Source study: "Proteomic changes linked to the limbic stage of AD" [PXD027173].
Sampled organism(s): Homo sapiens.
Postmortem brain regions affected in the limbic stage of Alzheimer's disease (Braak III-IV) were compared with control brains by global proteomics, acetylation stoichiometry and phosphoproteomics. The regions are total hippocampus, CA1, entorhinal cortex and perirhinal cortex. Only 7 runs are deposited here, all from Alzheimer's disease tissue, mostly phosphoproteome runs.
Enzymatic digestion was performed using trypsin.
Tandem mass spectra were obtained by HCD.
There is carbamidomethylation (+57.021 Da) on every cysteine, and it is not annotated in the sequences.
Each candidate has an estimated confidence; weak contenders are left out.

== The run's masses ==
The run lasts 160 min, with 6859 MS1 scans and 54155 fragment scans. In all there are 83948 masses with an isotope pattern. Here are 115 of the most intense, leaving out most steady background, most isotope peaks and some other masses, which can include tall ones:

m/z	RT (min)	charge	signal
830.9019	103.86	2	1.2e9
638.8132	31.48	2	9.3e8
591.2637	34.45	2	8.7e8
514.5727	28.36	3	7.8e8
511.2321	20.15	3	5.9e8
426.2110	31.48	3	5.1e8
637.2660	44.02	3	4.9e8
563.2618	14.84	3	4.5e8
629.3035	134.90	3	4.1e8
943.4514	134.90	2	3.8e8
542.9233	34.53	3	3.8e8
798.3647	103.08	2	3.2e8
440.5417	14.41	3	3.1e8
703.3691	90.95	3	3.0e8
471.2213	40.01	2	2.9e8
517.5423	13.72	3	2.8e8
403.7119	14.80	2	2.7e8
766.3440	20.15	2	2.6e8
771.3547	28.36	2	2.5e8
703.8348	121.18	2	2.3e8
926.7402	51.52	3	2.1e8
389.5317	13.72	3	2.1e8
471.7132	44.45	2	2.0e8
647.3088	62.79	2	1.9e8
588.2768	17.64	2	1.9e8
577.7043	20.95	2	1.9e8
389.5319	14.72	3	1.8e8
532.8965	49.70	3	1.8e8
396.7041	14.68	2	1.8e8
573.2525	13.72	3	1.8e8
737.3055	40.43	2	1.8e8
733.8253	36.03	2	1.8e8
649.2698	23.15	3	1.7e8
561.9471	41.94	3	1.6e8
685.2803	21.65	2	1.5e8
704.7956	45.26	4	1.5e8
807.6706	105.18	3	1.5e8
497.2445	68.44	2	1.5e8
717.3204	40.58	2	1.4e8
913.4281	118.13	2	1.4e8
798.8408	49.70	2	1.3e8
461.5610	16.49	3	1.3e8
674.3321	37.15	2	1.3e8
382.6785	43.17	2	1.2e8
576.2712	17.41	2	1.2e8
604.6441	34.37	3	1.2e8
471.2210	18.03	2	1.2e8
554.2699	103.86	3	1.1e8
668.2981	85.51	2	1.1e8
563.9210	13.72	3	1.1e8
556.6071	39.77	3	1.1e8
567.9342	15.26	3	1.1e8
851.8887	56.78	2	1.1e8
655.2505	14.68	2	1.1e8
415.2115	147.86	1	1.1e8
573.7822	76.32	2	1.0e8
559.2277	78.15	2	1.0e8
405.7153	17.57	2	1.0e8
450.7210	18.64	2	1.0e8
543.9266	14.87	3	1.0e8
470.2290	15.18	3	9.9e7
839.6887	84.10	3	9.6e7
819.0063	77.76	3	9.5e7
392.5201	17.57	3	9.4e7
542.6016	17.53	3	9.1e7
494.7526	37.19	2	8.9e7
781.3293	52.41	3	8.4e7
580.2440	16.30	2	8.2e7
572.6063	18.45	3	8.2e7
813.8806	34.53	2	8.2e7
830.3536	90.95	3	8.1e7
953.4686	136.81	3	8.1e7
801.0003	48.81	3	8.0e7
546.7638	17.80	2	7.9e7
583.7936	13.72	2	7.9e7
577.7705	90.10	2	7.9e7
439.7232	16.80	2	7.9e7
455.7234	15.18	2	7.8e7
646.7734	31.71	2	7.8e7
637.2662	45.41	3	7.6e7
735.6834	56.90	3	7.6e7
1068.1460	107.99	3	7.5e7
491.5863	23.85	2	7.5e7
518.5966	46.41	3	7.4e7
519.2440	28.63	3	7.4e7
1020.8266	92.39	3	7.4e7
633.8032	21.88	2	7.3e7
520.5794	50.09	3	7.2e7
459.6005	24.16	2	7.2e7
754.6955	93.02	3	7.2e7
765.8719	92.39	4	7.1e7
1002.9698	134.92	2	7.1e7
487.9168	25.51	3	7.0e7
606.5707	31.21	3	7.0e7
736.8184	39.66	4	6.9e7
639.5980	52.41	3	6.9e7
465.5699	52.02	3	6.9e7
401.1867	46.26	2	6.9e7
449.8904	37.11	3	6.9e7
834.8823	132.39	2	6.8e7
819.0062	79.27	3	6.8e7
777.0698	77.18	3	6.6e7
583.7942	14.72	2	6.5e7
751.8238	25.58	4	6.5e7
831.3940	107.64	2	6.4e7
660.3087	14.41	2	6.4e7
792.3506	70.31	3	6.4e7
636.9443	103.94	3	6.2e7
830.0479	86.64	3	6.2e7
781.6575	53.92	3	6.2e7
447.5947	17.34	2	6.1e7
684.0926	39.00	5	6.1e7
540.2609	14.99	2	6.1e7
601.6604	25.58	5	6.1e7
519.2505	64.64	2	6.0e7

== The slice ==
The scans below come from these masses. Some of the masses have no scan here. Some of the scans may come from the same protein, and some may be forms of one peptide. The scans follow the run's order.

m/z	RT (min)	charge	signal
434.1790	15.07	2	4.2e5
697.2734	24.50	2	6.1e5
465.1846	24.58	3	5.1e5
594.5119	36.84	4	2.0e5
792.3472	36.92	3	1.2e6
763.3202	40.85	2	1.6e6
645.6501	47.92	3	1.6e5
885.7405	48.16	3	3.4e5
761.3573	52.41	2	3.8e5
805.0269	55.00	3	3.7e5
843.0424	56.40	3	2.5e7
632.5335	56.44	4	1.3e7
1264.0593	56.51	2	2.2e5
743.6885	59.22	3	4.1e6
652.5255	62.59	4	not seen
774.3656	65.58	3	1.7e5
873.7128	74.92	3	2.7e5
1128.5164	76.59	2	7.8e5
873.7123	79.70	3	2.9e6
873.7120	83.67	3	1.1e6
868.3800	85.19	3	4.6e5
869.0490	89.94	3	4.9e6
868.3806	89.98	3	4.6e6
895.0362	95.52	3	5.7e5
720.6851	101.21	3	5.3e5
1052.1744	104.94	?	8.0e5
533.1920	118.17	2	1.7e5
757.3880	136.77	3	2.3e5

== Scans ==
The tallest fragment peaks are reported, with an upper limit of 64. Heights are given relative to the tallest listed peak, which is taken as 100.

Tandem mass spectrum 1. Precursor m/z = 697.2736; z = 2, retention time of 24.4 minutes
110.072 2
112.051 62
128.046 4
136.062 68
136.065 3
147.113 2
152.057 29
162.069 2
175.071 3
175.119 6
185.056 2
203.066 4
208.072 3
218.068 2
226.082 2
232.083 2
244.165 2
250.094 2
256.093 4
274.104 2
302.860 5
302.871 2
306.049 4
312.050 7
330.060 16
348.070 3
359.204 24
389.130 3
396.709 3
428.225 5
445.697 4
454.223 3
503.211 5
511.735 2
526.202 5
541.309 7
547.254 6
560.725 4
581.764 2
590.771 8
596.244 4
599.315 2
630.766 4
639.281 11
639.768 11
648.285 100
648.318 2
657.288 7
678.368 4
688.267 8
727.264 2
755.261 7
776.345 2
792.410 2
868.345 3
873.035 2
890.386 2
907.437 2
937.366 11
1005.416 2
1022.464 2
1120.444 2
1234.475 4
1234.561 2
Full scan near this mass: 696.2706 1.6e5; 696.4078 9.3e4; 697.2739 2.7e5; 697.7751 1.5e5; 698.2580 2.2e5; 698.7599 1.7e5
Fragment annotation: 110.072 (imm H) | 175.071 (a2) | 175.119 (y1) | 185.056 (b2-H2O) | 203.066 (b2) | 256.093 (b3-H2O) | 274.104 (b3) | 359.204 (y3) | 389.130 (b4) | 396.709 (y7-H3PO4^2) | 428.225 (y4-H3PO4) | 445.697 (y7^2) | 454.223 (y8-H3PO4^2) | 503.211 (y8^2) | 511.735 (y9-H3PO4^2) | 526.202 (y4) | 541.309 (y5-H3PO4) | 547.254 (y10-H3PO4^2) | 560.725 (y9^2) | 590.771 (y11-H3PO4^2) | 596.244 (y10^2) | 639.281 (y5) | 648.285 (parent-H3PO4^2) | 678.368 (y6-H3PO4) | 688.267 (parent-H2O^2) | 727.264 (a7) | 755.261 (b7) | 776.345 (y6) | 792.410 (y7-H3PO4) | 868.345 (b8) | 890.386 (y7) | 907.437 (y8-H3PO4) | 937.366 (b9-H3PO4) | 1005.416 (y8) | 1022.464 (y9-H3PO4) | 1120.444 (y9)
Peptide call: DSADDNHLS(+79.97)PSR (99%)

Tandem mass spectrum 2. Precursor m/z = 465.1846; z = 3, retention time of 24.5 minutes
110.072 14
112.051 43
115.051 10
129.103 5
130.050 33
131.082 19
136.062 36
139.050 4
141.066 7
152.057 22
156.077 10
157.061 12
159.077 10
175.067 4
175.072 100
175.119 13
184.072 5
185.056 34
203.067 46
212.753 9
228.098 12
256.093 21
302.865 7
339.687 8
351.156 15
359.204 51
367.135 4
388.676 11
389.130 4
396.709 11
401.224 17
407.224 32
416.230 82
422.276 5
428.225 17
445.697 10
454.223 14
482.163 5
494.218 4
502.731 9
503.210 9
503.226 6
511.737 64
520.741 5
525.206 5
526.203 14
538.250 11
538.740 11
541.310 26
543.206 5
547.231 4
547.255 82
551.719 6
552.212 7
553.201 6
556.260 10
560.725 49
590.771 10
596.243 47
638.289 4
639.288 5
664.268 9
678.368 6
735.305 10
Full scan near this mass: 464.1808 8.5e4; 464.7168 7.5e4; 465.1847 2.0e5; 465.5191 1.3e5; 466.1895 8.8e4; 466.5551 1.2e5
The same neutral mass as scan 1, in a different charge state and at about the same time. The peaks in common include scan 1's y1, y3, y4, y5, y7^2, y8^2, y9^2 and y10^2.
Fragment annotation: 110.072 (imm H) | 131.082 (internal SA-CO) | 141.066 (internal SA-H2O) | 159.077 (internal SA) | 175.072 (a2) | 175.119 (y1) | 185.056 (b2-H2O) | 203.067 (b2) | 256.093 (b3-H2O) | 339.687 (y6-H3PO4^2) | 359.204 (y3) | 367.135 (internal DNH) | 388.676 (y6^2) | 389.130 (b4) | 396.709 (y7-H3PO4^2) | 428.225 (y4-H3PO4) | 445.697 (y7^2) | 454.223 (y8-H3PO4^2) | 482.163 (internal DDNH) | 503.210 (y8^2) | 511.737 (y9-H3PO4^2) | 526.203 (y4) | 541.310 (y5-H3PO4) | 547.255 (y10-H3PO4^2) | 551.719 (y9-H2O^2) | 552.212 (y9-NH3^2) | 560.725 (y9^2) | 590.771 (y11-H3PO4^2) | 596.243 (y10^2) | 639.288 (y5) | 678.368 (y6-H3PO4)
Peptide call: DSADDNHLS(+79.97)PSR (99%)

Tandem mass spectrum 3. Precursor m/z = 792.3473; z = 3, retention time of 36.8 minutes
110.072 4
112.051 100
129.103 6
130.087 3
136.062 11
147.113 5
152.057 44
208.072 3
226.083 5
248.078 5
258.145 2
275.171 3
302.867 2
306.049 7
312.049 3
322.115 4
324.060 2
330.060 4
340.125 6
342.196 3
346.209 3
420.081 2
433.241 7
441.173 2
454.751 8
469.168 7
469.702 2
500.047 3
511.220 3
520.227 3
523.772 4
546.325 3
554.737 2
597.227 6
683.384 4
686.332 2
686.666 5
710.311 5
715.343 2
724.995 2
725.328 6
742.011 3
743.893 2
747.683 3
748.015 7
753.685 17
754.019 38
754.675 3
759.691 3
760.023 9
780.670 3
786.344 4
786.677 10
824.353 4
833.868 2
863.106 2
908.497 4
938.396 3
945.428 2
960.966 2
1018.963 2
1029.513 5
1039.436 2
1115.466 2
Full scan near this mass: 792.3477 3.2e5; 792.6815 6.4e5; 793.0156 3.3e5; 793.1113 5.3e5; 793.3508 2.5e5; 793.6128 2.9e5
Fragment annotation: 110.072 (imm H) | 129.103 (y1-H2O) | 130.087 (y1-NH3) | 147.113 (y1) | 226.083 (b4-H2O^2) | 258.145 (y2-NH3) | 275.171 (y2) | 322.115 (b3-H2O) | 340.125 (b3) | 342.196 (y6^2) | 346.209 (y3) | 433.241 (y4) | 441.173 (a4) | 454.751 (y8^2) | 469.168 (b4) | 469.702 (b8^2) | 511.220 (b9-H2O^2) | 520.227 (b9^2) | 546.325 (y5) | 554.737 (b10-H2O^2) | 597.227 (b5) | 683.384 (y6) | 710.311 (b6) | 724.995 (y19^3) | 759.691 (parent-H3PO4^3) | 786.344 (parent-H2O^3) | 786.677 (parent-NH3^3) | 824.353 (b7) | 908.497 (y8) | 938.396 (b8) | 945.428 (y17-NH3^2) | 1039.436 (b9)
Peptide call: DSHEQLNNTSSSS(+79.97)PQHLSAQK (40%); else DSHEQLNNTS(+79.97)SSSPQHLSAQK (35%); else DSHEQLNNTSSS(+79.97)SPQHLSAQK (10%); else DSHEQLNNTSS(+79.97)SSPQHLSAQK (10%)

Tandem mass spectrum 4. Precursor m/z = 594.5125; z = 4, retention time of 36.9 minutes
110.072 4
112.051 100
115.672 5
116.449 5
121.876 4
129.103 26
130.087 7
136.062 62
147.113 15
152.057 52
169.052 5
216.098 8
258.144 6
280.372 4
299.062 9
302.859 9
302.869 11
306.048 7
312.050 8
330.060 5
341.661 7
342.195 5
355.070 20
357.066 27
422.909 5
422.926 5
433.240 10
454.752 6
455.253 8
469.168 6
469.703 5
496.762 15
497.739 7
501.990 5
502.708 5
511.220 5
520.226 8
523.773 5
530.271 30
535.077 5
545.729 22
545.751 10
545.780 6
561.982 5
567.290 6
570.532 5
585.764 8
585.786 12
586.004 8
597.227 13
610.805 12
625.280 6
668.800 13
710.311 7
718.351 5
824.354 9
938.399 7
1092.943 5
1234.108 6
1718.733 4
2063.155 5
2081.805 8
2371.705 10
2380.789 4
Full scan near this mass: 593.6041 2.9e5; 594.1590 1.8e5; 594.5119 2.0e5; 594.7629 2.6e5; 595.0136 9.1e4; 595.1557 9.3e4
Fragment annotation: 110.072 (imm H) | 129.103 (y1-H2O) | 130.087 (y1-NH3) | 147.113 (y1) | 258.144 (y2-NH3) | 342.195 (y6^2) | 433.240 (y4) | 454.752 (y8^2) | 469.168 (b4) | 469.703 (b8^2) | 511.220 (b9-H2O^2) | 520.226 (b9^2) | 597.227 (b5) | 625.280 (y11^2) | 668.800 (y12^2) | 710.311 (b6) | 824.354 (b7) | 938.399 (b8)
Peptide call: DSHEQLNNTSSSS(+79.97)PQHLSAQK (65%); else DSHEQLNNTSSS(+79.97)SPQHLSAQK (20%); else DSHEQLNNTSS(+79.97)SSPQHLSAQK (15%)

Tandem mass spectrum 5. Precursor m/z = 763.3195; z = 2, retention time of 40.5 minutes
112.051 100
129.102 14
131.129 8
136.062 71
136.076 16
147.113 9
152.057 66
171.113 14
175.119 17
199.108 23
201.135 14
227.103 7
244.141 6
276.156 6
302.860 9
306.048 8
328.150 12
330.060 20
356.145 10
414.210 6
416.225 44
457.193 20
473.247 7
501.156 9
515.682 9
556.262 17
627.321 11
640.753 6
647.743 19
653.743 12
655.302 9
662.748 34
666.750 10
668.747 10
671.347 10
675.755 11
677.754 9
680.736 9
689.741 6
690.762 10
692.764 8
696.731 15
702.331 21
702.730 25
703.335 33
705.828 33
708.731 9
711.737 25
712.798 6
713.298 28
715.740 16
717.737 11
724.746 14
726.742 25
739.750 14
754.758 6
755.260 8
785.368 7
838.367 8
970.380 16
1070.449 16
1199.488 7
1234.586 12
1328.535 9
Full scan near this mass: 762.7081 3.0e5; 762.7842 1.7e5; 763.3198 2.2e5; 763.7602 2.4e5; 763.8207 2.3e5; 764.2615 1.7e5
Fragment annotation: 129.102 (y1-H2O) | 147.113 (y1) | 171.113 (a2) | 199.108 (b2) | 276.156 (y2) | 328.150 (b3) | 457.193 (b4) | 556.262 (b5) | 702.331 (y6) | 712.798 (y12^2) | 785.368 (y7-H3PO4) | 970.380 (y8)
Peptide call: TPEEVST(+79.97)PAEEEK (80%); else TPEEVS(+79.97)TPAEEEK (10%)

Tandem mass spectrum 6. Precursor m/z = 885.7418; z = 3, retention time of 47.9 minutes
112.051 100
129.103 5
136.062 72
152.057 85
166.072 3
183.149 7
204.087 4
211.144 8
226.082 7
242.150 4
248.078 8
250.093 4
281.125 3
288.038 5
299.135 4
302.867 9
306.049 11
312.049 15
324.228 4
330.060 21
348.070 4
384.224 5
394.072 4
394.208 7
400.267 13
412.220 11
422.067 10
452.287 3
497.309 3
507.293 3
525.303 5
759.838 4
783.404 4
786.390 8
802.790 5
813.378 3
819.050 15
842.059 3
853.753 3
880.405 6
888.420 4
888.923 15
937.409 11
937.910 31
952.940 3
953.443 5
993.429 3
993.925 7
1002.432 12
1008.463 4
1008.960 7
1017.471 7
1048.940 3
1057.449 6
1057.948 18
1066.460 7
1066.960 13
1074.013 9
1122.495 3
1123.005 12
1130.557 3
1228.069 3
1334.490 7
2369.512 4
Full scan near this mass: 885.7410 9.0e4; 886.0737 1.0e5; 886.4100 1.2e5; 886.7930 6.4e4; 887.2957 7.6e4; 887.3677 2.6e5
Fragment annotation: 129.103 (y1-H2O) | 281.125 (b4-H2O) | 299.135 (b4) | 384.224 (a5) | 394.208 (b5-H2O) | 400.267 (y3) | 412.220 (b5) | 497.309 (a6) | 507.293 (b6-H2O) | 525.303 (b6) | 759.838 (y12^2) | 888.420 (y15-H3PO4^2) | 937.409 (y15^2) | 952.940 (y16-H3PO4^2) | 953.443 (y16-H3PO4^2 13C) | 1057.449 (y17-NH3^2) | 1122.495 (y18^2)
Peptide call: GGSPIIQEPEEPSEHREESS(+79.97)PRK (75%); else GGSPIIQEPEEPSEHREES(+79.97)SPRK (5%); else GGSPIIQEPEEPS(+79.97)EHREESSPRK (5%)

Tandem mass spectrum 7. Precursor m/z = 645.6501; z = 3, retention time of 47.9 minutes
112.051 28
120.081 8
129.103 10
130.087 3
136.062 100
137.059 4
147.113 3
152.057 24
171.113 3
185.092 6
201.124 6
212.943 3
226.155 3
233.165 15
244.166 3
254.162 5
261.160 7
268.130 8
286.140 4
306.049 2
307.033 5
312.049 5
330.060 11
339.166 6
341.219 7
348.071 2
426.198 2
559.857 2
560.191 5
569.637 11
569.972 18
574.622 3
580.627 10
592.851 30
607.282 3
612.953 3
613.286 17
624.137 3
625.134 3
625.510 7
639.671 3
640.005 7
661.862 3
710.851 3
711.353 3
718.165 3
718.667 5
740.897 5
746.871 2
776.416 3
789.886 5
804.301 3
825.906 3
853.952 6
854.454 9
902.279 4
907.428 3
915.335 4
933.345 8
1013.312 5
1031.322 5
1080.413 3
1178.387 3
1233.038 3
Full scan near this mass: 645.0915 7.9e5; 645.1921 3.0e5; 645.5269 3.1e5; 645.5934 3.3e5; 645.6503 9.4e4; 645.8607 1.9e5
Fragment annotation: 129.103 (y1-H2O) | 130.087 (y1-NH3) | 147.113 (y1) | 185.092 (b2) | 226.155 (y2-H2O) | 244.166 (y2) | 268.130 (b3-H2O) | 286.140 (b3) | 339.166 (b4-H2O) | 426.198 (b5-H2O) | 661.862 (y14-H3PO4^2) | 710.851 (y14^2) | 711.353 (y14^2 13C) | 740.897 (y16-H3PO4^2) | 776.416 (y17-H3PO4^2) | 789.886 (y16^2)
Peptide call: (+42.01)-AATASAGAGGIDGKPRTS(+79.97)PK (70%); else (+42.01)-AATASAGAGGIDGKPRT(+79.97)SPK (15%)

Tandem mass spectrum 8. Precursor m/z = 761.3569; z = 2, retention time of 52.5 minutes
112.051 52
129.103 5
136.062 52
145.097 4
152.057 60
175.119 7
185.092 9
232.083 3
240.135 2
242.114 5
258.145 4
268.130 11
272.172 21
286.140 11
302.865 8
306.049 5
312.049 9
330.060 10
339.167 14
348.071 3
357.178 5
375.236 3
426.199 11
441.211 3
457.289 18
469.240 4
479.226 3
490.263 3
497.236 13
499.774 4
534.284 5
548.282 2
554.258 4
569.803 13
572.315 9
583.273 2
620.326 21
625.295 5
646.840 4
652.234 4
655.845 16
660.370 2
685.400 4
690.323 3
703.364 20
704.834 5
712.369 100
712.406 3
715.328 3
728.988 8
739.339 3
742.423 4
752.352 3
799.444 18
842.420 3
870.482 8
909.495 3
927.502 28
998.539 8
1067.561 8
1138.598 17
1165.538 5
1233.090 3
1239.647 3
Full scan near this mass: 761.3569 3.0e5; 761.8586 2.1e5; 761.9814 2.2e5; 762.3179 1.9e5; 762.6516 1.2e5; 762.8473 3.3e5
Fragment annotation: 175.119 (y1) | 185.092 (b2) | 258.145 (a3) | 268.130 (b3-H2O) | 272.172 (y2) | 286.140 (b3) | 339.167 (b4-H2O) | 357.178 (b4) | 426.199 (b5-H3PO4) | 457.289 (y4) | 497.236 (b6-H3PO4) | 499.774 (y11^2) | 534.284 (y12-H3PO4^2) | 554.258 (b7-H3PO4) | 569.803 (y13-H3PO4^2) | 572.315 (y5) | 583.273 (y12^2) | 620.326 (y14-H3PO4^2) | 625.295 (b8-H3PO4) | 652.234 (b7) | 655.845 (y15-H3PO4^2) | 685.400 (y6) | 704.834 (y15^2) | 712.369 (parent-H3PO4^2) | 739.339 (b10-H3PO4) | 742.423 (y7) | 752.352 (parent-H2O^2) | 799.444 (y8) | 870.482 (y9) | 909.495 (y10-H2O) | 927.502 (y10) | 998.539 (y11) | 1067.561 (y12-H3PO4) | 1138.598 (y13-H3PO4) | 1165.538 (y12) | 1239.647 (y14-H3PO4)
Peptide call: (+42.01)-AATAS(+79.97)AGAGGIDGKPR (99%)

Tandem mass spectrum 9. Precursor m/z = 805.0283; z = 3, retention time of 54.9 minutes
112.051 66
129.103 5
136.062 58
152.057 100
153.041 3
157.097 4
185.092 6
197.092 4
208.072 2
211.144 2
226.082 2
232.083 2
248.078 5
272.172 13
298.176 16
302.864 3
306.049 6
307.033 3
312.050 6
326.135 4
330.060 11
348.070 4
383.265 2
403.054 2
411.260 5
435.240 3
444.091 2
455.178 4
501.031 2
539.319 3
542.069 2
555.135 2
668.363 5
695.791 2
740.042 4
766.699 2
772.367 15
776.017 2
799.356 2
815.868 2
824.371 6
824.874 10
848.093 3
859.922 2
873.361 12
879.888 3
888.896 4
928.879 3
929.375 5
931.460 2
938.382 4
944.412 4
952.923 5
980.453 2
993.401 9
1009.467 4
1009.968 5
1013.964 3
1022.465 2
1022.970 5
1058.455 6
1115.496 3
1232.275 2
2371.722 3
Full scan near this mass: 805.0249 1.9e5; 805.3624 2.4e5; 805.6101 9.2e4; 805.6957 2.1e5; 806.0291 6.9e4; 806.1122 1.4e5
Fragment annotation: 157.097 (a2) | 185.092 (b2) | 272.172 (y2) | 298.176 (b3) | 383.265 (a4) | 411.260 (b4) | 539.319 (b5) | 668.363 (b6) | 695.791 (y11^2) | 772.367 (parent-H3PO4^3) | 776.017 (y19^3) | 799.356 (parent-NH3^3) | 824.371 (y14-H3PO4^2) | 824.874 (y14-H3PO4^2 13C) | 873.361 (y14^2) | 888.896 (y15-H3PO4^2) | 928.879 (y15-H2O^2) | 929.375 (y15-NH3^2) | 952.923 (y16-H3PO4^2) | 993.401 (y16-NH3^2) | 1009.467 (y17-H3PO4^2) | 1009.968 (y17-H3PO4^2 13C) | 1022.465 (b18-H3PO4^2) | 1022.970 (b18-H3PO4^2 13C) | 1058.455 (y17^2)
Peptide call: SPIIQEPEEPSEHREESS(+79.97)PR (65%); else SPIIQEPEEPS(+79.97)EHREESSPR (20%); else SPIIQEPEEPSEHREES(+79.97)SPR (5%)

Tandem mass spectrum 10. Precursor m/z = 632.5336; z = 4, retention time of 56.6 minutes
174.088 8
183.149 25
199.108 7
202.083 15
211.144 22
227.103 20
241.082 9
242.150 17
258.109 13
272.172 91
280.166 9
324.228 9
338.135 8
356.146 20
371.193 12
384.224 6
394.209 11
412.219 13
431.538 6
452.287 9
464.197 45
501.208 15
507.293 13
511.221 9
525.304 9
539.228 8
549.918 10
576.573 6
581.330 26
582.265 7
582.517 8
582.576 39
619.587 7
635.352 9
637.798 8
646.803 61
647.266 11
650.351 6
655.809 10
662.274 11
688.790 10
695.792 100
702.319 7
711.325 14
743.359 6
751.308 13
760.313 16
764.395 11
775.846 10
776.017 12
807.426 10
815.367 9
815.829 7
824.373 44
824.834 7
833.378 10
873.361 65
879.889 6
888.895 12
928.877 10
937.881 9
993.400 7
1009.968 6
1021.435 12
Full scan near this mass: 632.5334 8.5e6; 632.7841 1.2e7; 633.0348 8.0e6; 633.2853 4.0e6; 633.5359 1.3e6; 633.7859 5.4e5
Fragment annotation: 174.088 (a3) | 183.149 (internal PI-CO) | 199.108 (internal EP-CO) | 202.083 (b3) | 211.144 (internal PI) | 227.103 (internal EP) | 242.150 (internal IQ) | 258.109 (internal QE) | 272.172 (y2) | 324.228 (internal PII) | 338.135 (internal EPE-H2O) | 356.146 (internal EPE) | 371.193 (internal IQE) | 384.224 (a5) | 394.209 (b5-H2O) | 412.219 (b5) | 452.287 (internal PIIQ) | 464.197 (y11^3) | 507.293 (b6-H2O) | 525.304 (b6) | 539.228 (y8^2) | 581.330 (internal PIIQE) | 582.265 (y19^4) | 582.517 (y19^4 13C) | 582.576 (y14^3) | 635.352 (b7-H2O) | 646.803 (y11-H3PO4^2) | 647.266 (y10^2) | 695.792 (y11^2) | 711.325 (y12-H3PO4^2) | 751.308 (y12-H2O^2) | 760.313 (y12^2) | 764.395 (b8-H2O) | 775.846 (y13-H3PO4^2) | 776.017 (y19^3) | 815.829 (y13-H2O^2) | 824.373 (y14-H3PO4^2) | 824.834 (y13^2) | 873.361 (y14^2) | 888.895 (y15-H3PO4^2) | 928.877 (y15-H2O^2) | 937.881 (y15^2) | 993.400 (y16-NH3^2)
Peptide call: GGSPIIQEPEEPSEHREESS(+79.97)PR (85%); else GGSPIIQEPEEPSEHREES(+79.97)SPR (10%)

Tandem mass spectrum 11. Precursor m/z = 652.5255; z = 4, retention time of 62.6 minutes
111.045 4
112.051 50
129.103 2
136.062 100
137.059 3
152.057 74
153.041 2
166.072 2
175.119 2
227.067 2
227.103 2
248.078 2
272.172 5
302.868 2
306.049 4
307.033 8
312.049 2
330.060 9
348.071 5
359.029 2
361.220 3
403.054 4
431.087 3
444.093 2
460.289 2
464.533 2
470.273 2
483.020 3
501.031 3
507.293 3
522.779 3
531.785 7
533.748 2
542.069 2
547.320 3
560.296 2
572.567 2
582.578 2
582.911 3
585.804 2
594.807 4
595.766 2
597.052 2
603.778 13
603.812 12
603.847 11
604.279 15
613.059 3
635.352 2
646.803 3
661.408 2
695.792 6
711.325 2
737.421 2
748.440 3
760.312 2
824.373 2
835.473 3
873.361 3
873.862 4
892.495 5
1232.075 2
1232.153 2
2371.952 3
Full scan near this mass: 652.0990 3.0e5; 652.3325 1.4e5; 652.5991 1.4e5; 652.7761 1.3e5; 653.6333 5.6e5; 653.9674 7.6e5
Compared with scan 10, the neutral mass is about 79.97 Da heavier. Shared peaks include scan 10's y2, y11^2, y12^2, y14^2 and y14^3.
Fragment annotation: 175.119 (y1) | 272.172 (y2) | 507.293 (b6-H3PO4) | 582.578 (y14^3) | 582.911 (y14^3 13C) | 635.352 (b7-H3PO4) | 646.803 (y11-H3PO4^2) | 695.792 (y11^2) | 711.325 (y12-H3PO4^2) | 760.312 (y12^2) | 824.373 (y14-H3PO4^2) | 873.361 (y14^2) | 873.862 (y14^2 13C)
Peptide call: GGS(+79.97)PIIQEPEEPSEHREESS(+79.97)PR (65%); else GGS(+79.97)PIIQEPEEPSEHREES(+79.97)SPR (15%); else GGS(+79.97)PIIQEPEEPS(+79.97)EHREESSPR (10%)

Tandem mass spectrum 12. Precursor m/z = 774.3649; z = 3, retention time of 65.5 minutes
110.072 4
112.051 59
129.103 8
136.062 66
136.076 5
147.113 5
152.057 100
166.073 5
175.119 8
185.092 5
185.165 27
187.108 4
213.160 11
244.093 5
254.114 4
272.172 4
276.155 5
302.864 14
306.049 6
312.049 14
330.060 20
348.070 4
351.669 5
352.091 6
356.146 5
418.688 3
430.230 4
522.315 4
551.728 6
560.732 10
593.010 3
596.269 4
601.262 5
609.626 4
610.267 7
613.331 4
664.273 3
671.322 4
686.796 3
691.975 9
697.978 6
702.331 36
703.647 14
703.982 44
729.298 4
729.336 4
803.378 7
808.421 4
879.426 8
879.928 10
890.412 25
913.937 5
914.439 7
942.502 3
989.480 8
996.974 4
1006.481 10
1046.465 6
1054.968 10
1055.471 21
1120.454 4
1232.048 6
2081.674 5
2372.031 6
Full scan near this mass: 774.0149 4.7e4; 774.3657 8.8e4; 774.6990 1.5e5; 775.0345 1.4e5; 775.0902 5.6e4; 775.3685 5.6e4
Fragment annotation: 129.103 (y1-H2O) | 147.113 (y1) | 185.165 (a2) | 213.160 (b2) | 276.155 (y2) | 351.669 (y6^2) | 352.091 (internal PSS(+79.97)) | 356.146 (internal PEE) | 664.273 (internal PSS(+79.97)PSK) | 702.331 (y6) | 703.647 (y19^3) | 803.378 (y7) | 879.426 (y16^2) | 879.928 (y16^2 13C) | 890.412 (y8) | 913.937 (y17-H3PO4^2) | 914.439 (y17-H3PO4^2 13C) | 989.480 (y9) | 1054.968 (y19^2) | 1055.471 (y19^2 13C)
Peptide call: IVPSS(+79.97)PSKTPEEVSTPAEEEK (80%); else IVPSSPSKT(+79.97)PEEVSTPAEEEK (5%)

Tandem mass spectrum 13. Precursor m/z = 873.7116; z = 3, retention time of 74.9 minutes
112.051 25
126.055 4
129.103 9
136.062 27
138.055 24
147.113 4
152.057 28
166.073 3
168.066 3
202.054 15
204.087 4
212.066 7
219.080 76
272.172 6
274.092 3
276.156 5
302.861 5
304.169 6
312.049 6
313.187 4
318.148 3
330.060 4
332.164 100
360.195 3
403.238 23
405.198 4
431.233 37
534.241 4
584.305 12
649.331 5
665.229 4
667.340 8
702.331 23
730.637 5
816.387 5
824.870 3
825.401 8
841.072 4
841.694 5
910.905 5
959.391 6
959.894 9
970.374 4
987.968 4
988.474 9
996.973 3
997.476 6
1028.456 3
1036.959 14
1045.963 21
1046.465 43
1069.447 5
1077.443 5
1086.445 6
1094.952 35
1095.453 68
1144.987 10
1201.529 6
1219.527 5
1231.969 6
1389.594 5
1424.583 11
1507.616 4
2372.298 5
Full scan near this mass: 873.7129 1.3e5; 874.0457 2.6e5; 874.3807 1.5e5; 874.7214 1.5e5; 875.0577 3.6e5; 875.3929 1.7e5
Fragment annotation: 129.103 (y1-H2O) | 147.113 (y1) | 219.080 (b2) | 276.156 (y2) | 304.169 (a3) | 313.187 (internal PSK) | 332.164 (b3) | 360.195 (internal M(+15.99)IV) | 403.238 (a4) | 405.198 (y3) | 431.233 (b4) | 534.241 (y4) | 584.305 (internal PSSPSK) | 702.331 (y6) | 970.374 (y8) | 1045.963 (y19-H3PO4^2) | 1046.465 (y19-H3PO4^2 13C) | 1069.447 (y9) | 1086.445 (y19-NH3^2) | 1094.952 (y19^2) | 1095.453 (y19^2 13C) | 1424.583 (y12) | 1507.616 (y13-H3PO4)
Peptide call: AM(+15.99)IVPSSPSKT(+79.97)PEEVS(+79.97)TPAEEEK (40%); else AM(+15.99)IVPSSPSKT(+79.97)PEEVST(+79.97)PAEEEK (35%); else AM(+15.99)IVPSSPS(+79.97)KTPEEVS(+79.97)TPAEEEK (5%); else AM(+15.99)IVPSSPS(+79.97)KTPEEVST(+79.97)PAEEEK (5%)

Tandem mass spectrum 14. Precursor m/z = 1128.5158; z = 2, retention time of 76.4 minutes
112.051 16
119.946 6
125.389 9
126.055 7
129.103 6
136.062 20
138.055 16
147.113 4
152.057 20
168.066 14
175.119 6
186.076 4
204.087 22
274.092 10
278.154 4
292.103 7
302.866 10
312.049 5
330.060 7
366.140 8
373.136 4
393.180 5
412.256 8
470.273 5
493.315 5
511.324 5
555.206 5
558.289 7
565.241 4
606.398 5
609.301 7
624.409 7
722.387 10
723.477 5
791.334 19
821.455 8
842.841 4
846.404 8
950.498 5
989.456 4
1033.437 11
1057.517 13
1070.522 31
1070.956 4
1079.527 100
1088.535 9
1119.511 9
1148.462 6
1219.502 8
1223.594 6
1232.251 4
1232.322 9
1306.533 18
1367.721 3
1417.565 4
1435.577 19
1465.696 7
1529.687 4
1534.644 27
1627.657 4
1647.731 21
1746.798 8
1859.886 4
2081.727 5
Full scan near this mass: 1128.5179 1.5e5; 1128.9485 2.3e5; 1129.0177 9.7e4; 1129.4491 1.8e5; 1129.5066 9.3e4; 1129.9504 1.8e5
Fragment annotation: 175.119 (y1) | 412.256 (b4-H3PO4) | 511.324 (b5-H3PO4) | 565.241 (y4) | 609.301 (b5) | 624.409 (b6-H3PO4) | 722.387 (b6) | 723.477 (b7-H3PO4) | 791.334 (y6) | 821.455 (b7) | 846.404 (b15^2) | 950.498 (b8) | 1033.437 (y8) | 1079.527 (parent-H3PO4^2) | 1119.511 (parent-H2O^2) | 1148.462 (y9) | 1219.502 (y10) | 1223.594 (b11) | 1306.533 (y11) | 1367.721 (b13-H3PO4) | 1417.565 (y12-H2O) | 1435.577 (y12) | 1465.696 (b13) | 1534.644 (y13) | 1647.731 (y14) | 1746.798 (y15) | 1859.886 (y16)
Peptide call: KTS(+79.97)LVIVESADNQPETCER (50%); else KT(+79.97)SLVIVESADNQPETCER (45%)

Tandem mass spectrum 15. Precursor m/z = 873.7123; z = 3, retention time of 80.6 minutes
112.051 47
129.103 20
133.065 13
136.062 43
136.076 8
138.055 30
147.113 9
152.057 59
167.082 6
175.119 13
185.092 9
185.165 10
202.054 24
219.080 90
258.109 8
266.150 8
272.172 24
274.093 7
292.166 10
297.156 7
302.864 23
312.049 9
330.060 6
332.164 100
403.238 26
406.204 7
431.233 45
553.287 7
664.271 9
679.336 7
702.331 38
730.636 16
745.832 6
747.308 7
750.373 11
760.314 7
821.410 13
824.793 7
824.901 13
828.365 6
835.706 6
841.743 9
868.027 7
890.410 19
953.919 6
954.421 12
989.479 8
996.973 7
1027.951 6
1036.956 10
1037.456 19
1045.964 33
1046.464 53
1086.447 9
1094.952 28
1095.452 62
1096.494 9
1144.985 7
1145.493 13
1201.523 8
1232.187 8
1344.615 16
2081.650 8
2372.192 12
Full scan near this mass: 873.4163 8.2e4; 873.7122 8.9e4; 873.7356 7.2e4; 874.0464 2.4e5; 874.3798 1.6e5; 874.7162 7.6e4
Fragment annotation: 129.103 (y1-H2O) | 147.113 (y1) | 219.080 (b2) | 332.164 (b3) | 403.238 (a4) | 431.233 (b4) | 664.271 (internal PSS(+79.97)PSK) | 702.331 (y6) | 890.410 (y8) | 953.919 (y17-H3PO4^2) | 954.421 (y17-H3PO4^2 13C) | 989.479 (y9) | 1045.964 (y19-H3PO4^2) | 1046.464 (y19-H3PO4^2 13C) | 1086.447 (y19-NH3^2) | 1094.952 (y19^2) | 1095.452 (y19^2 13C) | 1344.615 (y12)
Peptide call: AM(+15.99)IVPSS(+79.97)PSKT(+79.97)PEEVSTPAEEEK (55%); else AM(+15.99)IVPSS(+79.97)PS(+79.97)KTPEEVSTPAEEEK (20%); else AM(+15.99)IVPSSPS(+79.97)KT(+79.97)PEEVSTPAEEEK (10%)

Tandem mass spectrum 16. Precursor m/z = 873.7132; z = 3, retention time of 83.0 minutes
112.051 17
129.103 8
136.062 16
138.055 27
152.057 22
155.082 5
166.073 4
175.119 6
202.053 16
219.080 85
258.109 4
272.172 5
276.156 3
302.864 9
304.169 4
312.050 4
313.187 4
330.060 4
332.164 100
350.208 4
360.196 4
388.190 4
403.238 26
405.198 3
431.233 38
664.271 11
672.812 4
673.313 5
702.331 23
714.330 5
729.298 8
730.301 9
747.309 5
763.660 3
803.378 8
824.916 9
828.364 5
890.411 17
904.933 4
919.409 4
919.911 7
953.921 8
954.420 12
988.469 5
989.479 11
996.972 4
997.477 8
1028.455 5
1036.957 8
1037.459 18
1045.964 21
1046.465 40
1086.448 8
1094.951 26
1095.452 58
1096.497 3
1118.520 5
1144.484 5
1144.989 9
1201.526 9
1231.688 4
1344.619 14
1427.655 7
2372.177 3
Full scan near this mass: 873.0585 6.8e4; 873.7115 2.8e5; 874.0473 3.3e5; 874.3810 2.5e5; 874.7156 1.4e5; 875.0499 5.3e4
Fragment annotation: 129.103 (y1-H2O) | 155.082 (b2-CH4SO) | 219.080 (b2) | 276.156 (y2) | 304.169 (a3) | 313.187 (internal PSK) | 332.164 (b3) | 360.196 (internal M(+15.99)IV) | 403.238 (a4) | 405.198 (y3) | 431.233 (b4) | 664.271 (internal PSS(+79.97)PSK) | 672.812 (y12^2) | 673.313 (y12^2 13C) | 702.331 (y6) | 714.330 (y13-H3PO4^2) | 803.378 (y7) | 890.411 (y8) | 919.409 (y16^2) | 919.911 (y16^2 13C) | 953.921 (y17-H3PO4^2) | 954.420 (y17-H3PO4^2 13C) | 989.479 (y9) | 1045.964 (y19-H3PO4^2) | 1046.465 (y19-H3PO4^2 13C) | 1086.448 (y19-NH3^2) | 1094.951 (y19^2) | 1095.452 (y19^2 13C) | 1118.520 (y10) | 1144.484 (y20^2) | 1144.989 (y20^2 13C) | 1344.619 (y12) | 1427.655 (y13-H3PO4)
Peptide call: AM(+15.99)IVPSS(+79.97)PSKT(+79.97)PEEVSTPAEEEK (95%)

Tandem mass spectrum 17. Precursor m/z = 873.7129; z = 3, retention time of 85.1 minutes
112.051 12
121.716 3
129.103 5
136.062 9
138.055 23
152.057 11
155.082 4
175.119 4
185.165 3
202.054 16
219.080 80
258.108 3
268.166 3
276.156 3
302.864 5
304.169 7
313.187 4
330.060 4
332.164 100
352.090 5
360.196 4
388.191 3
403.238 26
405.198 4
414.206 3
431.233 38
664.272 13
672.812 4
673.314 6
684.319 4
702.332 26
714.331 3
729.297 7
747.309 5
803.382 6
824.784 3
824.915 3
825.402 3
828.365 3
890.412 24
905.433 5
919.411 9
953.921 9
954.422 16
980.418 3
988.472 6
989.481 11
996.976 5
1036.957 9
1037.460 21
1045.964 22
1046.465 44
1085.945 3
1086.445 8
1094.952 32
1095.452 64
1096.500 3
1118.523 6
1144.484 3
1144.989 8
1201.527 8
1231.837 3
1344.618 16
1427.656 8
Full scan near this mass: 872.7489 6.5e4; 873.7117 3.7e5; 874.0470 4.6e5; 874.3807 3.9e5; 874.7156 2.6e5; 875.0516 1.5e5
The same precursor as scan 16, but 2 min later. Shared peaks include that scan's y8, y9, y10, y12, y12^2, y16^2, y19^2 and y20^2.
Fragment annotation: 129.103 (y1-H2O) | 155.082 (b2-CH4SO) | 219.080 (b2) | 268.166 (b3-CH4SO) | 276.156 (y2) | 304.169 (a3) | 313.187 (internal PSK) | 332.164 (b3) | 352.090 (internal PSS(+79.97)) | 360.196 (internal M(+15.99)IV) | 403.238 (a4) | 405.198 (y3) | 431.233 (b4) | 664.272 (internal PSS(+79.97)PSK) | 672.812 (y12^2) | 673.314 (y12^2 13C) | 684.319 (y6-H2O) | 702.332 (y6) | 714.331 (y13-H3PO4^2) | 803.382 (y7) | 890.412 (y8) | 919.411 (y16^2) | 953.921 (y17-H3PO4^2) | 954.422 (y17-H3PO4^2 13C) | 989.481 (y9) | 1045.964 (y19-H3PO4^2) | 1046.465 (y19-H3PO4^2 13C) | 1085.945 (y19-H2O^2) | 1086.445 (y19-NH3^2) | 1094.952 (y19^2) | 1095.452 (y19^2 13C) | 1118.523 (y10) | 1144.484 (y20^2) | 1344.618 (y12) | 1427.656 (y13-H3PO4)
Peptide call: AM(+15.99)IVPSS(+79.97)PSKT(+79.97)PEEVSTPAEEEK (95%)

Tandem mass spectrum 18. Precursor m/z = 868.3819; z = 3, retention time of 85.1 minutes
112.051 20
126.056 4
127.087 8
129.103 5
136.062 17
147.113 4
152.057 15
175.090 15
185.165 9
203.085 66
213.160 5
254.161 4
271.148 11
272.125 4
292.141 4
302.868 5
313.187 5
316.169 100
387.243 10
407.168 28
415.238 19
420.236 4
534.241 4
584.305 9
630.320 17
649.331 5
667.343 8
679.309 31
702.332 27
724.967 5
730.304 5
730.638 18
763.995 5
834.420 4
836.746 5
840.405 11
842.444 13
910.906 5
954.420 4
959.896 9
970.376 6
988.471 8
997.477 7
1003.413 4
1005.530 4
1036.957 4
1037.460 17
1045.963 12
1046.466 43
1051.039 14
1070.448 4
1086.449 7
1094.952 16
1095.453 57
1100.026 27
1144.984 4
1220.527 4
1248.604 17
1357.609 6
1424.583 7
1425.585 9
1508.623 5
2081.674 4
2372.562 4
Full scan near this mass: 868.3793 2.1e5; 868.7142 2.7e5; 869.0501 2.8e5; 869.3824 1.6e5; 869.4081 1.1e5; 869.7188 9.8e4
Fragment annotation: 129.103 (y1-H2O) | 147.113 (y1) | 175.090 (a2) | 203.085 (b2) | 313.187 (internal PSK) | 316.169 (b3) | 387.243 (a4) | 415.238 (b4) | 534.241 (y4) | 702.332 (y6) | 970.376 (y8) | 1045.963 (y19-H3PO4^2) | 1094.952 (y19^2) | 1424.583 (y12) | 1425.585 (y12 13C)
Peptide call: AMIVPSS(+79.97)PSKTPEEVS(+79.97)TPAEEEK (20%); else AMIVPSSPSKT(+79.97)PEEVS(+79.97)TPAEEEK (15%); else AMIVPSS(+79.97)PSKTPEEVST(+79.97)PAEEEK (15%); else AMIVPSSPSKT(+79.97)PEEVST(+79.97)PAEEEK (15%)

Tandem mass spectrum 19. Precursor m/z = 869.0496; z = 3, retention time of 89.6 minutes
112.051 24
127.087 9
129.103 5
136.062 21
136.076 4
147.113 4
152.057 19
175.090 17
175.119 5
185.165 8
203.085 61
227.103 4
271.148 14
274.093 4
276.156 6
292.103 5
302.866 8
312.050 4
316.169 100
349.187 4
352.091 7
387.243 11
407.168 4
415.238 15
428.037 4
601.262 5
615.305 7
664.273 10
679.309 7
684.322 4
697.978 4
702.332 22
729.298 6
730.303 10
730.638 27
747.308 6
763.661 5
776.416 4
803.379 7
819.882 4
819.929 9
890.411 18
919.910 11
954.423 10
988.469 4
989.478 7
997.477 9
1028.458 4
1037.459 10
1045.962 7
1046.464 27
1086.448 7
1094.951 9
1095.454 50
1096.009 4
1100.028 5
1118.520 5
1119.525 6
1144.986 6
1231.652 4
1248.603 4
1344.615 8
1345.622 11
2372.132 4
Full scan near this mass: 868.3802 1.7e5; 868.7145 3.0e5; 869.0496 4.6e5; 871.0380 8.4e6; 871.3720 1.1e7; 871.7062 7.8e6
Fragment annotation: 129.103 (y1-H2O) | 147.113 (y1) | 175.090 (a2) | 203.085 (b2) | 227.103 (internal PE) | 276.156 (y2) | 316.169 (b3) | 352.091 (internal PSS(+79.97)) | 387.243 (a4) | 407.168 (internal KT(+79.97)P) | 415.238 (b4) | 664.273 (internal PSS(+79.97)PSK) | 684.322 (y6-H2O) | 702.332 (y6) | 803.379 (y7) | 890.411 (y8) | 989.478 (y9) | 1045.962 (y19-H3PO4^2) | 1046.464 (y19-H3PO4^2 13C) | 1086.448 (y19-NH3^2) | 1094.951 (y19^2) | 1095.454 (y19^2 13C) | 1118.520 (y10) | 1119.525 (y10 13C) | 1344.615 (y12) | 1345.622 (y12 13C)
Peptide call: AMIVPSS(+79.97)PSKT(+79.97)PEEVSTPAEEEK picked at isotope +2 (45%); else AMIVPS(+79.97)SPSKT(+79.97)PEEVSTPAEEEK picked at isotope +2 (15%); else AMIVPS(+79.97)S(+79.97)PSKTPEEVSTPAEEEK picked at isotope +2 (15%); else AMIVPSSPS(+79.97)KT(+79.97)PEEVSTPAEEEK picked at isotope +2 (10%)

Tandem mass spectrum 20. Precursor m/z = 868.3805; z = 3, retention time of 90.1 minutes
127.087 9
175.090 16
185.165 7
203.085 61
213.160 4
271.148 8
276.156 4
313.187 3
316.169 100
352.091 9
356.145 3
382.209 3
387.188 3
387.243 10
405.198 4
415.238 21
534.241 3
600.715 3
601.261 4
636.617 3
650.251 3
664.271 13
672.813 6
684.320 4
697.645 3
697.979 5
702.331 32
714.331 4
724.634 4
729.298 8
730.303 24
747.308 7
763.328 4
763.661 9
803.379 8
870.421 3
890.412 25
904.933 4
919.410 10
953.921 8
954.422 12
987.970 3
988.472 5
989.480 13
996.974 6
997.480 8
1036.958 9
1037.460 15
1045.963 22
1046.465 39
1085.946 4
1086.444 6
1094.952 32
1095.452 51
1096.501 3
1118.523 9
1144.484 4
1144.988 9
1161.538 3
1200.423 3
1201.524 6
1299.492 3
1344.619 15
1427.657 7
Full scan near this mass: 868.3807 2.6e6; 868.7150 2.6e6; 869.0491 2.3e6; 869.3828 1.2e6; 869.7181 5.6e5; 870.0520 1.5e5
Against scan 17, the neutral mass is about 16.00 Da lighter. The peaks in common include scan 17's y8, y9, y10, y12, y12^2, y16^2, y19^2 and y20^2. Shifted by that mass: that scan's b2 to 203.085, b3 to 316.169, b4 to 415.238.
Fragment annotation: 175.090 (a2) | 185.165 (internal IV-CO) | 203.085 (b2) | 213.160 (internal IV) | 276.156 (y2) | 313.187 (internal PSK) | 316.169 (b3) | 352.091 (internal PSS(+79.97)) | 356.145 (internal PEE) | 387.188 (y3-H2O) | 387.243 (a4) | 405.198 (y3) | 415.238 (b4) | 534.241 (y4) | 664.271 (internal PSS(+79.97)PSK) | 672.813 (y12^2) | 684.320 (y6-H2O) | 702.331 (y6) | 714.331 (y13-H3PO4^2) | 763.328 (y20^3) | 763.661 (y20^3 13C) | 803.379 (y7) | 870.421 (y16-H3PO4^2) | 890.412 (y8) | 919.410 (y16^2) | 953.921 (y17-H3PO4^2) | 954.422 (y17-H3PO4^2 13C) | 989.480 (y9) | 1045.963 (y19-H3PO4^2) | 1046.465 (y19-H3PO4^2 13C) | 1085.946 (y19-H2O^2) | 1086.444 (y19-NH3^2) | 1094.952 (y19^2) | 1095.452 (y19^2 13C) | 1118.523 (y10) | 1144.484 (y20^2) | 1144.988 (y20^2 13C) | 1161.538 (b11-H3PO4) | 1344.619 (y12) | 1427.657 (y13-H3PO4)
Peptide call: AMIVPSS(+79.97)PSKT(+79.97)PEEVSTPAEEEK (95%)

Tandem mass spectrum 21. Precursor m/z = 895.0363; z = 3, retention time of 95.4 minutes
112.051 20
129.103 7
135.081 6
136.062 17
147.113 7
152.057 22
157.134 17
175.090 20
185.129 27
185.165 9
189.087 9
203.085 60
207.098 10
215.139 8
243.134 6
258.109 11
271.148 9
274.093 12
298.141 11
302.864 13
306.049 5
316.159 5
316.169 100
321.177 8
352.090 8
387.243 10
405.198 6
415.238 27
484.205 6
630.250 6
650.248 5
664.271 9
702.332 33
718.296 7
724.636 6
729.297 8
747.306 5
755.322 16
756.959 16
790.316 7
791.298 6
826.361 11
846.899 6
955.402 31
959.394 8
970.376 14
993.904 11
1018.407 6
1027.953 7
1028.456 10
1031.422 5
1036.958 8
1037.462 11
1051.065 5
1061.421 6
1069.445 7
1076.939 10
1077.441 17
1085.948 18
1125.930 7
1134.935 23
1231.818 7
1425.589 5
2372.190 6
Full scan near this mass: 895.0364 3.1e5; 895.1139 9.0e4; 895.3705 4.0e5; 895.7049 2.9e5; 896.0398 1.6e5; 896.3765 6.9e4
Fragment annotation: 129.103 (y1-H2O) | 147.113 (y1) | 175.090 (a2) | 203.085 (b2) | 298.141 (internal PAE) | 316.169 (b3) | 352.090 (internal PSS(+79.97)) | 387.243 (a4) | 405.198 (y3) | 415.238 (b4) | 664.271 (y11^2) | 702.332 (y6) | 959.394 (y16^2) | 970.376 (y8) | 993.904 (y17-H3PO4^2) | 1069.445 (y9) | 1085.948 (y19-H3PO4^2) | 1125.930 (y19-H2O^2) | 1134.935 (y19^2)
Peptide call: AMIVPSS(+79.97)PSKT(+79.97)PEEVST(+79.97)PAEEEK (40%); else AMIVPSS(+79.97)PSKT(+79.97)PEEVS(+79.97)TPAEEEK (30%); else AMIVPSS(+79.97)PS(+79.97)KTPEEVST(+79.97)PAEEEK (15%); else AMIVPSS(+79.97)PS(+79.97)KTPEEVS(+79.97)TPAEEEK (10%)

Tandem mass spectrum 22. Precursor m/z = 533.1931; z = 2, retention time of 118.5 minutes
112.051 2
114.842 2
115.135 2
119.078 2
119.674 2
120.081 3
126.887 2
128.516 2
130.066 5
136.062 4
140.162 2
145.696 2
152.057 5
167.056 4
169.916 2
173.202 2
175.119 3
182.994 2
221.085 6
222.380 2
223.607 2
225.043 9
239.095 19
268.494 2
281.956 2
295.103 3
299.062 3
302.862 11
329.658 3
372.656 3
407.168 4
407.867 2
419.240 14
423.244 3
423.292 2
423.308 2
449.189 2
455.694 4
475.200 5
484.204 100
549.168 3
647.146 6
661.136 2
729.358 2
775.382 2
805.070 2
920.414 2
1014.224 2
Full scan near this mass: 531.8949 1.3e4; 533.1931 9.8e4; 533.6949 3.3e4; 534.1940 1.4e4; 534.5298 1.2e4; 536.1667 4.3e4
Fragment annotation: none
Peptide call: unidentified

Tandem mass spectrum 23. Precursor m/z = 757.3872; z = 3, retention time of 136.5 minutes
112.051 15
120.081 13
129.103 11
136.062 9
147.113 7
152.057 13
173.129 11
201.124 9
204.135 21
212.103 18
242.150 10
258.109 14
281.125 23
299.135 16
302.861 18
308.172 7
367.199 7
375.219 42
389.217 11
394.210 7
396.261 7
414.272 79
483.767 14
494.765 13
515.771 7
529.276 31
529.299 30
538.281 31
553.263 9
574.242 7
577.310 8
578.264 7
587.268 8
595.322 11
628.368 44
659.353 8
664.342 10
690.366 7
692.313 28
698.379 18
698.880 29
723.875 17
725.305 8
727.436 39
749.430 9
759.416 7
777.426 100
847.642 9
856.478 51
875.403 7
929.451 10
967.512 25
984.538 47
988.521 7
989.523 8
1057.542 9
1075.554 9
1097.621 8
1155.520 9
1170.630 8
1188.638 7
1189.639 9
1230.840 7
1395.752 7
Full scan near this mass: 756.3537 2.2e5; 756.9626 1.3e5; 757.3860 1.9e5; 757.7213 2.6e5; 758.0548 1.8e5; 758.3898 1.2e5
Fragment annotation: 129.103 (y1-H2O) | 147.113 (y1) | 173.129 (internal IS-CO) | 201.124 (internal IS) | 204.135 (y2) | 212.103 (internal PN) | 242.150 (internal LQ) | 258.109 (internal QE) | 281.125 (internal PNS-H2O) | 299.135 (internal PNS) | 308.172 (b3) | 389.217 (b8-H3PO4^2) | 396.261 (y4-H2O) | 414.272 (y4) | 483.767 (y9-H2O^2) | 494.765 (b10-H3PO4^2) | 529.299 (y5) | 538.281 (b11-H3PO4^2) | 577.310 (b6-H2O) | 578.264 (b11-H2O^2) | 587.268 (b11^2) | 595.322 (b6) | 628.368 (y6) | 664.342 (b7-H3PO4) | 698.379 (y13^2) | 698.880 (y13^2 13C) | 727.436 (y7) | 777.426 (b8-H3PO4) | 856.478 (y8) | 875.403 (b8) | 967.512 (y9-NH3) | 984.538 (y9) | 988.521 (b10-H3PO4) | 989.523 (b10-H3PO4 13C) | 1075.554 (b11-H3PO4) | 1097.621 (y10) | 1155.520 (b11-H2O) | 1188.638 (b12-H3PO4) | 1189.639 (b12-H3PO4 13C) | 1395.752 (y13)
Peptide call: HGISTVS(+79.97)LPNSLQEVVDPLGK (90%); else HGIS(+79.97)TVSLPNSLQEVVDPLGK (5%)

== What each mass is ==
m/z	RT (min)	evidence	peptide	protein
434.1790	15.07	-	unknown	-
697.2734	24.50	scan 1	DSADDNHLS(+79.97)PSR	KCNB2
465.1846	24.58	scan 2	DSADDNHLS(+79.97)PSR	KCNB2
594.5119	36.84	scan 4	DSHEQLNNTSSSS(+79.97)PQHLSAQK (site uncertain)	KCNB2
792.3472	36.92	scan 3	DSHEQLNNTSSSS(+79.97)PQHLSAQK (site uncertain)	KCNB2
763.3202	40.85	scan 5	TPEEVST(+79.97)PAEEEK (site uncertain)	ANK2
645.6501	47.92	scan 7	(+42.01)-AATASAGAGGIDGKPRTS(+79.97)PK (site uncertain)	SLC25A11
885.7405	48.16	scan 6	GGSPIIQEPEEPSEHREESS(+79.97)PRK (site uncertain)	ANK2
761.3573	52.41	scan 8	(+42.01)-AATAS(+79.97)AGAGGIDGKPR	SLC25A11
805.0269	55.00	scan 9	SPIIQEPEEPSEHREESS(+79.97)PR (site uncertain)	ANK2
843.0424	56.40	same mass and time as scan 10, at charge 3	GGSPIIQEPEEPSEHREESS(+79.97)PR (site uncertain)	ANK2
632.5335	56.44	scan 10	GGSPIIQEPEEPSEHREESS(+79.97)PR (site uncertain)	ANK2
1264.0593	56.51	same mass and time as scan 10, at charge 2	GGSPIIQEPEEPSEHREESS(+79.97)PR (site uncertain)	ANK2
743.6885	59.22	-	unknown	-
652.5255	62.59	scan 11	GGS(+79.97)PIIQEPEEPSEHREESS(+79.97)PR (site uncertain)	ANK2
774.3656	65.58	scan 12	IVPSS(+79.97)PSKTPEEVSTPAEEEK (site uncertain)	ANK2
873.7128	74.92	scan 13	AM(+15.99)IVPSSPSKT(+79.97)PEEVS(+79.97)TPAEEEK (site uncertain)	ANK2
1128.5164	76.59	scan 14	KTS(+79.97)LVIVESADNQPETCER (site uncertain)	ANK2
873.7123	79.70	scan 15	AM(+15.99)IVPSS(+79.97)PSKT(+79.97)PEEVSTPAEEEK (site uncertain)	ANK2
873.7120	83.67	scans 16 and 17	AM(+15.99)IVPSS(+79.97)PSKT(+79.97)PEEVSTPAEEEK	ANK2
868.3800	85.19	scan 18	AMIVPSS(+79.97)PSKTPEEVS(+79.97)TPAEEEK (only a guess)	ANK2, if the peptide is right
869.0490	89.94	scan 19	AMIVPSS(+79.97)PSKT(+79.97)PEEVSTPAEEEK picked at isotope +2 (site uncertain)	ANK2
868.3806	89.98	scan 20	AMIVPSS(+79.97)PSKT(+79.97)PEEVSTPAEEEK	ANK2
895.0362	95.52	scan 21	AMIVPSS(+79.97)PSKT(+79.97)PEEVST(+79.97)PAEEEK (site uncertain)	ANK2
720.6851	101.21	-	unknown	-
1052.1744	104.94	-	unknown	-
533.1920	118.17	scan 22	unknown	-
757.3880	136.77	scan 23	HGISTVS(+79.97)LPNSLQEVVDPLGK (site uncertain)	DENND4C

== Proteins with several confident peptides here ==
- Scans 1, 2, 3 and 4: 2 peptides of Potassium voltage-gated channel subfamily B member 2 (KCNB2, Q92953). These scans cover residues 480-491 and 519-539 of its 911 residues.
- Scans 5, 6, 9, 10, 11, 12, 13, 14, 15, 16, 17, 19, 20 and 21: 7 peptides of Ankyrin-2 (ANK2, Q01484). These scans cover residues 3787-3809 and 3821-3861 of its 3957 residues. Scan 18 may belong here too.
- Scans 7 and 8: 2 peptides of Mitochondrial 2-oxoglutarate/malate carrier protein (SLC25A11, Q02978). These scans cover residues 2-21 of its 314 residues.